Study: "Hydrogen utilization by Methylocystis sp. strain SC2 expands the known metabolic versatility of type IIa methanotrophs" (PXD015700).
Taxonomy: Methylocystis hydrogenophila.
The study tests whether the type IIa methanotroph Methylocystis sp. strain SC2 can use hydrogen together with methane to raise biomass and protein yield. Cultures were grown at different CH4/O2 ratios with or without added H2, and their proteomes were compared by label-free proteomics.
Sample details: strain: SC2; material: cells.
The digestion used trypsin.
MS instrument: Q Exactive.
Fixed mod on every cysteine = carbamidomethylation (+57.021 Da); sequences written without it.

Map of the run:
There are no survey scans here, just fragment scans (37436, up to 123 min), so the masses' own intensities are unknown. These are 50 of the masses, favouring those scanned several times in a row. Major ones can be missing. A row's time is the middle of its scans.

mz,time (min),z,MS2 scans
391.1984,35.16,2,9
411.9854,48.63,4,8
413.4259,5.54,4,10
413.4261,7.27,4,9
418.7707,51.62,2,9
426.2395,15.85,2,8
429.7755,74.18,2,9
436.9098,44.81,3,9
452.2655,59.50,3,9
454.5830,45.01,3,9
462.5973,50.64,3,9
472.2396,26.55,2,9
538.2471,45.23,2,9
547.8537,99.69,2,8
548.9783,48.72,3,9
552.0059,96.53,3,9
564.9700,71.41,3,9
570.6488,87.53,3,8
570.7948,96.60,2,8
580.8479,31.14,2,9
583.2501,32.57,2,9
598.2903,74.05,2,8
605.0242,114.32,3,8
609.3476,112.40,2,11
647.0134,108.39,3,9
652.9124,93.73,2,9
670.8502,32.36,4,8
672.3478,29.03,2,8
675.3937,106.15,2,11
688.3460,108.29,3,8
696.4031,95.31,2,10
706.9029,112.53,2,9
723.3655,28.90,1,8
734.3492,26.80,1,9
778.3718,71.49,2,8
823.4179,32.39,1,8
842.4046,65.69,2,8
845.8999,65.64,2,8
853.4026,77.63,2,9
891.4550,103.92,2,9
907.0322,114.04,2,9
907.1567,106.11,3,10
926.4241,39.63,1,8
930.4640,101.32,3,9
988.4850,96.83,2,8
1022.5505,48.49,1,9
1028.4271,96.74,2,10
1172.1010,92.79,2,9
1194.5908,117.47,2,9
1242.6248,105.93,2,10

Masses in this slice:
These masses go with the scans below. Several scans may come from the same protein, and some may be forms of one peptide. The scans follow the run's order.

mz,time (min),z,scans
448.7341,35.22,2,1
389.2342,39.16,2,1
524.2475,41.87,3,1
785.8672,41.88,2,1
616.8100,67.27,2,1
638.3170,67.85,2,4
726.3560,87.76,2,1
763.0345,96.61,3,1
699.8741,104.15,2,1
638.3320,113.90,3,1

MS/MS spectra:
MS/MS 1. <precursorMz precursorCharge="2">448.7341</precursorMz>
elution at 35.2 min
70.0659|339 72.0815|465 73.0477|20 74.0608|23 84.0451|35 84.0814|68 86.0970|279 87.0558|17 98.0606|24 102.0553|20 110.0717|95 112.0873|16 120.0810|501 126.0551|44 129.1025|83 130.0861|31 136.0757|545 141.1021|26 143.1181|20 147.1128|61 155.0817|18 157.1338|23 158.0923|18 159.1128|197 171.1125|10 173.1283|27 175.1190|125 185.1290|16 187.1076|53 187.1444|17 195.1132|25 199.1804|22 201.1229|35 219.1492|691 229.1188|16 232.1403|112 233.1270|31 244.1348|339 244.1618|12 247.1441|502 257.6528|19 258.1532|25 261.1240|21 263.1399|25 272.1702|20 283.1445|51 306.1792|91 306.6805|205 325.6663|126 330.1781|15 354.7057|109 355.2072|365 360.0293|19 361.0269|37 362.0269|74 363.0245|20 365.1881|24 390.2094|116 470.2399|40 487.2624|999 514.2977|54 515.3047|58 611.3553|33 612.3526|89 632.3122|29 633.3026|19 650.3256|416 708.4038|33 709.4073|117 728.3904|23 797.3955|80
Annotation: y1 (175.1190) | y2 (232.1403) | y4 (390.2094) | y5 (487.2624) | y5^2+ (244.1348) | y6 (650.3256) | y6^2+ (325.6663) | y7 (797.3955) | b2 (247.1441) | y1-17 (158.0923) | y5-17 (470.2399) | y6-18 (632.3122) | y6-17 (633.3026) | a2 (219.1492) | internal PG (155.0817) | internal YP-28 (233.1270) | internal YP (261.1240) | immonium P (70.0659) | immonium V (72.0815) | immonium T (74.0608) | immonium R-17 (112.0873) | immonium F (120.0810) | immonium Y (136.0757)
Interpretation: VFYPGTGR (0.99)
From: TonB-dependent receptor (F7D13_11190, A0ABX6EID4, Methylocystis rosea)

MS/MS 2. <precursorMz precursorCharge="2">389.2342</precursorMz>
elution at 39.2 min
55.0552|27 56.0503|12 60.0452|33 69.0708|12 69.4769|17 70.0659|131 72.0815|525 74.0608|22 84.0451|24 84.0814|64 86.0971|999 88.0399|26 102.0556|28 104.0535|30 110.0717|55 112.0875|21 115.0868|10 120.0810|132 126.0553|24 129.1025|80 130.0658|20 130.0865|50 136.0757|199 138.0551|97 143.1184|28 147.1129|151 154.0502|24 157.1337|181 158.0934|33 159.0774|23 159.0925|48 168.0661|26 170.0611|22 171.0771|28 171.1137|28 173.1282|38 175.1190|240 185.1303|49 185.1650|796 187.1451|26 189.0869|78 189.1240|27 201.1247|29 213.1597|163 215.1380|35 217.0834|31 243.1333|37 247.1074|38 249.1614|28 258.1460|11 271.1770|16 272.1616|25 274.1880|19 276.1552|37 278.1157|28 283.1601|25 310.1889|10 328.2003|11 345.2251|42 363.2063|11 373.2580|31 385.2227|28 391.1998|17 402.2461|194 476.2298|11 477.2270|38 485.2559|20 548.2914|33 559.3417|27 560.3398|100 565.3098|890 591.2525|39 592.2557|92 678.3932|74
Annotation: y1 (175.1190) | y3 (345.2251) | y4 (402.2461) | y5 (565.3098) | y5^2+ (283.1601) | y6 (678.3932) | b2 (213.1597) | y1-17 (158.0934) | y2-17 (271.1770) | y3-17 (328.2003) | y4-17 (385.2227) | a2 (185.1650) | internal GL-28 (143.1184) | internal GL (171.1137) | internal YGG (278.1157) | internal IYGG (391.1998) | immonium V (72.0815) | immonium L/I (86.0971) | immonium R-17 (112.0875) | immonium Y (136.0757)
Interpretation: VIYGGLR (0.98)
From: TonB-dependent receptor (F7D13_11190, A0ABX6EID4, Methylocystis rosea)

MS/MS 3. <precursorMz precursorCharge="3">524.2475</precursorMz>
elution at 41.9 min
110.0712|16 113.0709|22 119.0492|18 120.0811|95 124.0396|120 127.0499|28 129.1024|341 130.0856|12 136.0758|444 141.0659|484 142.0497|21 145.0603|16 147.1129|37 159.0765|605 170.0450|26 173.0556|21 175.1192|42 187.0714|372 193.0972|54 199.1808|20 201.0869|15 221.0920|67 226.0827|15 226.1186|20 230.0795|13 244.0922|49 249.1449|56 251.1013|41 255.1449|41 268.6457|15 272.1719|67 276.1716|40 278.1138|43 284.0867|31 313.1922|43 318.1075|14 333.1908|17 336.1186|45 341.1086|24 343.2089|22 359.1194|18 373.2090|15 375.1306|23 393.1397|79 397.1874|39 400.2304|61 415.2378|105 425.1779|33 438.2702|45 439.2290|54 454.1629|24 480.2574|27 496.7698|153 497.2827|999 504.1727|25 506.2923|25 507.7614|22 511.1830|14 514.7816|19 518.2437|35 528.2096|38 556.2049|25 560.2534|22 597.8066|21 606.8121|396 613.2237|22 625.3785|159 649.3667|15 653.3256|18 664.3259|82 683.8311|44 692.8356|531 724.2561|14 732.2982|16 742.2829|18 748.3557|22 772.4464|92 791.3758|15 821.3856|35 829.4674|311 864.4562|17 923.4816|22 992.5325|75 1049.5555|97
Annotation: y1 (175.1192) | y2 (272.1719) | y3 (343.2089) | y4 (400.2304) | y5 (497.2827) | y5^2+ (249.1449) | y6 (625.3785) | y6^2+ (313.1922) | y7 (772.4464) | y8 (829.4674) | y8^2+ (415.2378) | y9 (992.5325) | y9^2+ (496.7698) | y10 (1049.5555) | y11^2+ (606.8121) | y12^2+ (664.3259) | y13^2+ (692.8356) | b2 (187.0714) | b3 (244.0922) | b4 (359.1194) | y2-17 (255.1449) | y5-17 (480.2574) | y13-18^2+ (683.8311) | y14-18^2+ (748.3557) | b3-18 (226.0827) | b4-18 (341.1086) | b5-18 (504.1727) | b7-18 (724.2561) | a2 (159.0765) | p-18^3+ (518.2437) | internal GD-28 (145.0603) | internal GD (173.0556) | internal YG-28 (193.0972) | internal YG (221.0920) | internal PGA (226.1186) | internal FK (276.1716) | internal GYG (278.1138) | internal GFK (333.1908) | internal GDY (336.1186) | internal GDYG (393.1397) | immonium F (120.0811) | immonium Y (136.0758)
Interpretation: GEGDYGYGFKPGAPR (0.99)
From: Uncharacterized protein (F7D13_05820, A0ABX6EGQ5, Methylocystis rosea)

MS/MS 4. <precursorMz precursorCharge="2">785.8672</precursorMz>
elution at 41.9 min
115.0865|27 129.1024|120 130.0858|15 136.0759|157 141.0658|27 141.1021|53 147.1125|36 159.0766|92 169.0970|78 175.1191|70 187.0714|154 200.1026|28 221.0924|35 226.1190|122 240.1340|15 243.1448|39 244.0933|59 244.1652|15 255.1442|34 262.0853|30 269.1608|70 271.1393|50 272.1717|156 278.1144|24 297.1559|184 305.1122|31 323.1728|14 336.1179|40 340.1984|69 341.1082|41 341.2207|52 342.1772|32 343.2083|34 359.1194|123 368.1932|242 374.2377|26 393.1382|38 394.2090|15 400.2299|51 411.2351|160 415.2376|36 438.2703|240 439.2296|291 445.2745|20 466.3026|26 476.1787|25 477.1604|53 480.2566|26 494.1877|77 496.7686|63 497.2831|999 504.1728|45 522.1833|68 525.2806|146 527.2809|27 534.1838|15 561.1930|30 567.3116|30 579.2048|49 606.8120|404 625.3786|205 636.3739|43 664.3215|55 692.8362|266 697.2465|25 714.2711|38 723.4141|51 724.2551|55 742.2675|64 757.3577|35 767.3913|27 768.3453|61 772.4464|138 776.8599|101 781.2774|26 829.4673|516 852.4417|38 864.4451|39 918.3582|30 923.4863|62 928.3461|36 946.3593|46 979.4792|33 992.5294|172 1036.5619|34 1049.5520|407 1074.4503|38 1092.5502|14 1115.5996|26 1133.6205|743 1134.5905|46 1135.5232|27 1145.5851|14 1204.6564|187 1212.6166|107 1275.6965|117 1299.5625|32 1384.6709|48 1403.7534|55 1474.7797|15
The same neutral mass as scan 3, at another charge and at about the same time. Recurring here: that scan's y8, y8^2+, y9, y9^2+, y10, y11^2+, y12^2+ and y13^2+.
Annotation: y1 (175.1191) | y2 (272.1717) | y3 (343.2083) | y4 (400.2299) | y5 (497.2831) | y6 (625.3786) | y7 (772.4464) | y8 (829.4673) | y8^2+ (415.2376) | y9 (992.5294) | y9^2+ (496.7686) | y10 (1049.5520) | y10^2+ (525.2806) | y11 (1212.6166) | y11^2+ (606.8120) | y12^2+ (664.3215) | y13 (1384.6709) | y13^2+ (692.8362) | y14^2+ (757.3577) | b2 (187.0714) | b3 (244.0933) | b4 (359.1194) | b5 (522.1833) | b6 (579.2048) | b7 (742.2675) | b9 (946.3593) | b10 (1074.4503) | b13 (1299.5625) | y2-17 (255.1442) | y5-17 (480.2566) | b4-18 (341.1082) | b5-18 (504.1728) | b6-18 (561.1930) | b7-18 (724.2551) | b8-18 (781.2774) | b9-18 (928.3461) | a2 (159.0766) | a5 (494.1877) | a7 (714.2711) | a9 (918.3582) | p-18^2+ (776.8599) | internal AP-28 (141.1021) | internal AP (169.0970) | internal YG (221.0924) | internal PGA (226.1190) | internal GYG (278.1144) | internal PGAP (323.1728) | internal GDY (336.1179) | internal GDYG (393.1382) | immonium Y (136.0759)
Interpretation: GEGDYGYGFKPGAPR (0.99)
From: Uncharacterized protein (F7D13_05820, A0ABX6EGQ5, Methylocystis rosea)

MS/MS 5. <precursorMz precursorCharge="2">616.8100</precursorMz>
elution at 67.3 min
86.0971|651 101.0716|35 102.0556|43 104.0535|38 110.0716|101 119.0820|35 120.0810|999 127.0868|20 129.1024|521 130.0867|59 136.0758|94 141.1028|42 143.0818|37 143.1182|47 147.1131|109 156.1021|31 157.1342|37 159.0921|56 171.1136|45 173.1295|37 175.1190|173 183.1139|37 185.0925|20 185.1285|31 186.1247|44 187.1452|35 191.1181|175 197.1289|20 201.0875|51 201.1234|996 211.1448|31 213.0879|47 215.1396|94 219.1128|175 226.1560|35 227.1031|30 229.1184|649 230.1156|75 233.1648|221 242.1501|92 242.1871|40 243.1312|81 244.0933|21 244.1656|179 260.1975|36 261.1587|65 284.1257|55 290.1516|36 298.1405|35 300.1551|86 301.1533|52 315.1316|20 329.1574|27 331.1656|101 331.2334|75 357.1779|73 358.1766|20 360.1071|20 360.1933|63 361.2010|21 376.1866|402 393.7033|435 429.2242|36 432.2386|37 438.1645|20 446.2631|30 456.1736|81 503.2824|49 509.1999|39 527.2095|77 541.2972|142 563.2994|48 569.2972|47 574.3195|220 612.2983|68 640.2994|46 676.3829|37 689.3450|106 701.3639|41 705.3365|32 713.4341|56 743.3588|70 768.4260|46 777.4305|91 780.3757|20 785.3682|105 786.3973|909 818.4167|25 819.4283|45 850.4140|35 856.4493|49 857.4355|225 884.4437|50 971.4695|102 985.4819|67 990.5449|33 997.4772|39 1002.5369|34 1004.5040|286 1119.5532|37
Annotation: y1 (147.1131) | y2 (260.1975) | y3 (331.2334) | y4 (446.2631) | y5 (503.2824) | y6 (574.3195) | y7 (689.3450) | y8 (786.3973) | y8^2+ (393.7033) | y9 (857.4355) | y9^2+ (429.2242) | y10 (1004.5040) | b2 (229.1184) | b3 (376.1866) | y1-18 (129.1024) | y1-17 (130.0867) | y2-18 (242.1871) | b3-18 (358.1766) | a2 (201.1234) | internal AL-28 (157.1342) | internal PD-28 (185.0925) | internal AL (185.1285) | internal FA-28 (191.1181) | internal PD (213.0879) | internal FA (219.1128) | internal IF-28 (233.1648) | internal DAG (244.0933) | internal IF (261.1587) | internal APD (284.1257) | internal AGDA (315.1316) | internal GDAL (357.1779) | internal PDAGD (456.1736) | internal PDAGDA (527.2095) | immonium L/I (86.0971) | immonium F (120.0810)
Interpretation: DIFAPDAGDALK (0.99)
From: TonB-dependent receptor (F7D13_11190, A0ABX6EID4, Methylocystis rosea)
Probably mixed in: DLALLVGCNQK (2+), giving b3 (300.1551) | y6 (705.3365) | y7 (818.4167) | y9 (1002.5369)

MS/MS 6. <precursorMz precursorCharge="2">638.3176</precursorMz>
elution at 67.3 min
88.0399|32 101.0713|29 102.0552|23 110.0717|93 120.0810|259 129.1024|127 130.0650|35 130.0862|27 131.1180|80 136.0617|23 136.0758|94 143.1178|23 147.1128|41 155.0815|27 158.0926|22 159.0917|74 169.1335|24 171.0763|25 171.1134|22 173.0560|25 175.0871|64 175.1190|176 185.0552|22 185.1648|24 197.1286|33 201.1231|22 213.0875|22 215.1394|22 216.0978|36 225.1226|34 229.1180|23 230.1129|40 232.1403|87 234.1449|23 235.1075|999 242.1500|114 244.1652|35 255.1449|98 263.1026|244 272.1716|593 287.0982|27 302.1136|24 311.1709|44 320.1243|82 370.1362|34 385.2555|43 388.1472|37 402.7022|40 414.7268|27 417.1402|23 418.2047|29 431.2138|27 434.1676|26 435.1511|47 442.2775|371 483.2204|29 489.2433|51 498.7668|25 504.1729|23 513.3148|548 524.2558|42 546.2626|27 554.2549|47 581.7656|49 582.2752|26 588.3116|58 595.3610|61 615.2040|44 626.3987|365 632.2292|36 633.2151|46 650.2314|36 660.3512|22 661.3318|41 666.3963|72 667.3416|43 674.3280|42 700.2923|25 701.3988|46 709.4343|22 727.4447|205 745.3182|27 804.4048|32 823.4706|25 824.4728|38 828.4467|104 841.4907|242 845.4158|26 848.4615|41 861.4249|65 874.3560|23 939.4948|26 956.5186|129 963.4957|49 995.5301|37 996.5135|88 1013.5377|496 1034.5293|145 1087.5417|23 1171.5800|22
Annotation: y1 (175.1190) | y2 (272.1716) | y3 (385.2555) | y4 (442.2775) | y5 (513.3148) | y6 (626.3987) | y7 (727.4447) | y8 (841.4907) | y9 (956.5186) | y10 (1013.5377) | b2 (263.1026) | b3 (320.1243) | b4 (435.1511) | y1-17 (158.0926) | y2-17 (255.1449) | y7-18 (709.4343) | y8-18 (823.4706) | y9-17 (939.4948) | y10-18 (995.5301) | y10-17 (996.5135) | b3-18 (302.1136) | b4-18 (417.1402) | b6-18 (632.2292) | b6-17 (633.2151) | b7-18 (745.3182) | b9-17 (874.3560) | a1 (88.0399) | a2 (235.1075) | internal GI-28 (143.1178) | internal GI (171.1134) | internal GD (173.0560) | internal TL-18 (197.1286) | internal TL (215.1394) | internal NT (216.0978) | internal GDN (287.0982) | internal GDNT (388.1472) | internal FGDN (434.1676) | immonium F (120.0810)
Interpretation: DFGDNTLAGIPR (0.99)
From: TonB-dependent receptor (F7D13_11190, A0ABX6EID4, Methylocystis rosea)
Probably mixed in: LQADFIVAADGR (2+), giving y2 (232.1403) | b2 (242.1500) | y4 (418.2047) | y5 (489.2433) | y6 (588.3116) | y7 (701.3988) | y8 (848.4615) | y9 (963.4957) | y10 (1034.5293)

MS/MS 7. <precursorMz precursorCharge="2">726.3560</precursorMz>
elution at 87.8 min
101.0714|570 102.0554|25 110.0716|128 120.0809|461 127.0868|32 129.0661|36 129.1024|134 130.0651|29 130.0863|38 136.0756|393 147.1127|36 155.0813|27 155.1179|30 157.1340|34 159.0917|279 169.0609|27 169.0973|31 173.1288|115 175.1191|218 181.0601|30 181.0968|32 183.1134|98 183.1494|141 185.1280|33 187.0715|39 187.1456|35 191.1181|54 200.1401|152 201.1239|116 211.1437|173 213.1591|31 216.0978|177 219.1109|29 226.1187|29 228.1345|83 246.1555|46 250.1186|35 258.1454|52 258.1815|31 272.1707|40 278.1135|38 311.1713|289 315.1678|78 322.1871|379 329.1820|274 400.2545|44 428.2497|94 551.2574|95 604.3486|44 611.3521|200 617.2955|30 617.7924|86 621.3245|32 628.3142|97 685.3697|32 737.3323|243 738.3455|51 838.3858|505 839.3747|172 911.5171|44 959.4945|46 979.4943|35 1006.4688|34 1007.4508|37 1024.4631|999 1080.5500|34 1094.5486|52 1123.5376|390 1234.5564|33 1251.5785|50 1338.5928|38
Annotation: y1 (175.1191) | y2 (322.1871) | y4 (551.2574) | y5 (737.3323) | y6 (838.3858) | y7 (1024.4631) | y8 (1123.5376) | y9 (1251.5785) | b2 (201.1239) | b3 (329.1820) | b4 (428.2497) | y9-17 (1234.5564) | y9-18^2+ (617.2955) | y9-17^2+ (617.7924) | b2-18 (183.1134) | b3-18 (311.1713) | a2 (173.1288) | a4 (400.2545) | internal QV-28 (200.1401) | internal SQ (216.0978) | internal QV (228.1345) | internal SQV (315.1678) | immonium Q (101.0714) | immonium F (120.0809) | immonium W (159.0917)
Interpretation: LSQVWTWNDFR (0.99)
From: TonB-dependent receptor (F7D13_11190, A0ABX6EID4, Methylocystis rosea)

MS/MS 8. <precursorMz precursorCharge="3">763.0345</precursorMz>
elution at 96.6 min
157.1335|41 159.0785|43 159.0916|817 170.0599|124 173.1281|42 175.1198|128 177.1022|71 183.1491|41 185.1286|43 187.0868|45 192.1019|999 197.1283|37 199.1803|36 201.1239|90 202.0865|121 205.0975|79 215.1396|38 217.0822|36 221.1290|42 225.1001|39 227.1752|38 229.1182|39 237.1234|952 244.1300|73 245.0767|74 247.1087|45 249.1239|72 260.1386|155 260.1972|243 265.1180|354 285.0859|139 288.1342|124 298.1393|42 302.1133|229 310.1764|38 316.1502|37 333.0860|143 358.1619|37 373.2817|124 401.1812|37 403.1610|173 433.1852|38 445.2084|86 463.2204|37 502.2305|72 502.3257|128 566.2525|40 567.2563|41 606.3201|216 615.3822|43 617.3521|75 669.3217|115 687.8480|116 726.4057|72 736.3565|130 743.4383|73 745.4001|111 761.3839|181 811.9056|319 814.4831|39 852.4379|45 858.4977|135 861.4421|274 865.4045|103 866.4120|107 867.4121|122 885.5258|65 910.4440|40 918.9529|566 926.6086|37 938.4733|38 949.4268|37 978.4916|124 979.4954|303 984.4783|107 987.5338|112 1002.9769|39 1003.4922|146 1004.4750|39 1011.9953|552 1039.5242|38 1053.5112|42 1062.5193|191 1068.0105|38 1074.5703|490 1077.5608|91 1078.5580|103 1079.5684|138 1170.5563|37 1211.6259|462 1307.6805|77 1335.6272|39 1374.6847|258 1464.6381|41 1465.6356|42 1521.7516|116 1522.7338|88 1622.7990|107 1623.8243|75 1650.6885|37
Annotation: y2 (260.1972) | y3 (373.2817) | y4 (502.3257) | y5 (617.3521) | y6 (745.4001) | y7 (858.4977) | y8 (987.5338) | y9 (1074.5703) | y10 (1211.6259) | y10^2+ (606.3201) | y11 (1374.6847) | y11^2+ (687.8480) | y12 (1521.7516) | y12^2+ (761.3839) | y13 (1622.7990) | y13^2+ (811.9056) | y14^2+ (861.4421) | y15^2+ (918.9529) | y16^2+ (1011.9953) | y17^2+ (1062.5193) | b2 (265.1180) | y14-18^2+ (852.4379) | y15-17^2+ (910.4440) | y16-18^2+ (1002.9769) | y16-17^2+ (1003.4922) | y17-18^2+ (1053.5112) | b2-18 (247.1087) | b3-18 (433.1852) | a2 (237.1234) | internal VT-28 (173.1281) | internal LL-28 (199.1803) | internal VT (201.1239) | internal SE (217.0822) | internal TF-28 (221.1290) | internal HS (225.1001) | internal LL (227.1752) | internal DE (245.0767) | internal TF (249.1239) | internal TW-28 (260.1386) | internal TW (288.1342) | internal DVT-18 (298.1393) | internal WD (302.1133) | internal DVT (316.1502) | internal DEL (358.1619) | internal WDV (401.1812) | internal TWD (403.1610) | internal DVTF (463.2204) | internal TWDV (502.2305) | immonium W (159.0916)
Interpretation: YTWDVTFYHSELQDELLK (0.99)
From: TonB-dependent receptor (F7D13_11190, A0ABX6EID4, Methylocystis rosea)
Probably mixed in: GCDLVLEAVFEDR (2+), giving y1 (175.1198) | b3 (333.0860) | y7 (865.4045) | y8 (978.4916) | y9 (1077.5608)

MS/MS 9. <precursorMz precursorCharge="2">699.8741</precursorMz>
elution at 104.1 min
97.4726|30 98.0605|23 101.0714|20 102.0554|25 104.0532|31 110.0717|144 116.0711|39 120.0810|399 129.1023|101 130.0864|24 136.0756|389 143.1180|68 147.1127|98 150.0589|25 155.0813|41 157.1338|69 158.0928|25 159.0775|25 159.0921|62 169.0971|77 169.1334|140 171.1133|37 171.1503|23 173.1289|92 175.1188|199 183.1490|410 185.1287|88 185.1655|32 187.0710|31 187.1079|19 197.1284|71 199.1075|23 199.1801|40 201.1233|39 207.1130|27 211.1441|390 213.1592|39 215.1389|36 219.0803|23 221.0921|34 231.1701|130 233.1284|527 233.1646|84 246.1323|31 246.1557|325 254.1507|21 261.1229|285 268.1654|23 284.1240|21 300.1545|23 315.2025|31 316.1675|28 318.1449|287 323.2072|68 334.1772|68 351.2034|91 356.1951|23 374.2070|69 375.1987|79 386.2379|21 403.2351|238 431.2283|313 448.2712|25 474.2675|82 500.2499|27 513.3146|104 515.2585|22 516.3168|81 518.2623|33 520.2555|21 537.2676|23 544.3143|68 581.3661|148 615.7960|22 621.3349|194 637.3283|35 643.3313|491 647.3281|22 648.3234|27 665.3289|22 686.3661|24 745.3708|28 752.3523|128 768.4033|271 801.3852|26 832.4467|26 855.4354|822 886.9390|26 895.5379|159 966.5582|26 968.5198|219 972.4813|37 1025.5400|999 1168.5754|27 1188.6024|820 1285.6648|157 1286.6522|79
Annotation: y1 (175.1188) | y2 (246.1557) | y3 (375.1987) | y4 (474.2675) | y5 (621.3349) | y6 (768.4033) | y7 (855.4354) | y8 (968.5198) | y9 (1025.5400) | y10 (1188.6024) | y11 (1285.6648) | y11^2+ (643.3313) | b2 (211.1441) | b3 (374.2070) | b4 (431.2283) | b5 (544.3143) | y1-17 (158.0928) | b3-18 (356.1951) | a2 (183.1490) | a4 (403.2351) | a5 (516.3168) | internal GL-28 (143.1180) | internal GL (171.1133) | internal LS-28 (173.1289) | internal LS (201.1233) | internal YG (221.0921) | internal PY-28 (233.1284) | internal PY (261.1229) | internal VEA (300.1545) | internal PYG (318.1449) | internal YGL (334.1772) | internal PYGLS (518.2623) | internal PYGLSF (665.3289) | immonium E (102.0554) | immonium F (120.0810) | immonium Y (136.0756)
Interpretation: LPYGLSFFVEAR (0.99)
From: TonB-dependent receptor (F7D13_11190, A0ABX6EID4, Methylocystis rosea)

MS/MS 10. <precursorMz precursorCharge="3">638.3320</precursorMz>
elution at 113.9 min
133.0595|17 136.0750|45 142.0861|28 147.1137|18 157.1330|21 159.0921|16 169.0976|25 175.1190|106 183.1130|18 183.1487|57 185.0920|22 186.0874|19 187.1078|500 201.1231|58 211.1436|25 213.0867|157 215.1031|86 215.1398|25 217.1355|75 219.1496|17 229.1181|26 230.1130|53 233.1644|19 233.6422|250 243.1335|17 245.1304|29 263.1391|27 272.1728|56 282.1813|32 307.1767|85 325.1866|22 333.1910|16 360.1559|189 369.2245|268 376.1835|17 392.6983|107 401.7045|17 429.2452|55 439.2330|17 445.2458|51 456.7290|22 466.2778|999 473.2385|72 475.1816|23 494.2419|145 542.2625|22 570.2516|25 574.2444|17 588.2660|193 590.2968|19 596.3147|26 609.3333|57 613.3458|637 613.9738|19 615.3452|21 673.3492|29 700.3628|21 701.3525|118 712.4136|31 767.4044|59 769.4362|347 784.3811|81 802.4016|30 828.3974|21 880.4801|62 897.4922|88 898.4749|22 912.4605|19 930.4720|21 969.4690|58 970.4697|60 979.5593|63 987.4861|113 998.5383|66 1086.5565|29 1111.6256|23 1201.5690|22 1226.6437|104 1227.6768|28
Annotation: y1 (175.1190) | y2 (272.1728) | y3 (369.2245) | y4 (466.2778) | y4^2+ (233.6422) | y5 (613.3458) | y5^2+ (307.1767) | y6 (712.4136) | y7 (769.4362) | y8 (897.4922) | y9 (998.5383) | y10 (1111.6256) | y11 (1226.6437) | b2 (215.1031) | b11 (1201.5690) | y5-17 (596.3147) | a2 (187.1078) | internal PD-28 (185.0920) | internal QG (186.0874) | internal ID-28 (201.1231) | internal PD (213.0867) | internal LT (215.1398) | internal FP-28 (217.1355) | internal ID (229.1181) | internal TQ (230.1130) | internal FP (245.1304) | internal PDF (360.1559) | internal DFI (376.1835) | internal FPPP (439.2330) | internal PDFI (473.2385) | internal PDFID (588.2660) | internal PDFIDL (701.3525)
Interpretation: DVPDFIDLTQGVFPPPR (0.99)
From: TonB-dependent receptor (F7D13_11190, A0ABX6EID4, Methylocystis rosea)

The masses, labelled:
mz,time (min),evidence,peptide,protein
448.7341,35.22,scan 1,VFYPGTGR,TonB-dependent receptor (A0ABX6EID4)
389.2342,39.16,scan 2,VIYGGLR,TonB-dependent receptor (A0ABX6EID4)
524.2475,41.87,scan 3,GEGDYGYGFKPGAPR,Uncharacterized protein (A0ABX6EGQ5)
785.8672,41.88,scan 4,GEGDYGYGFKPGAPR,Uncharacterized protein (A0ABX6EGQ5)
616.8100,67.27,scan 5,DIFAPDAGDALK,TonB-dependent receptor (A0ABX6EID4)
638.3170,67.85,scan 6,DFGDNTLAGIPR,TonB-dependent receptor (A0ABX6EID4)
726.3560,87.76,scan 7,LSQVWTWNDFR,TonB-dependent receptor (A0ABX6EID4)
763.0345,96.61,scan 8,YTWDVTFYHSELQDELLK,TonB-dependent receptor (A0ABX6EID4)
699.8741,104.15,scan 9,LPYGLSFFVEAR,TonB-dependent receptor (A0ABX6EID4)
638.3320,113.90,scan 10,DVPDFIDLTQGVFPPPR,TonB-dependent receptor (A0ABX6EID4)

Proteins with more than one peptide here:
- Scans 1, 2, 5, 6, 7, 8, 9 and 10: 8 peptides of TonB-dependent receptor (F7D13_11190, A0ABX6EID4, Methylocystis rosea). These scans cover residues 547-563, 590-607, 642-664, 670-681, 733-744 and 768-782 of its 785 residues.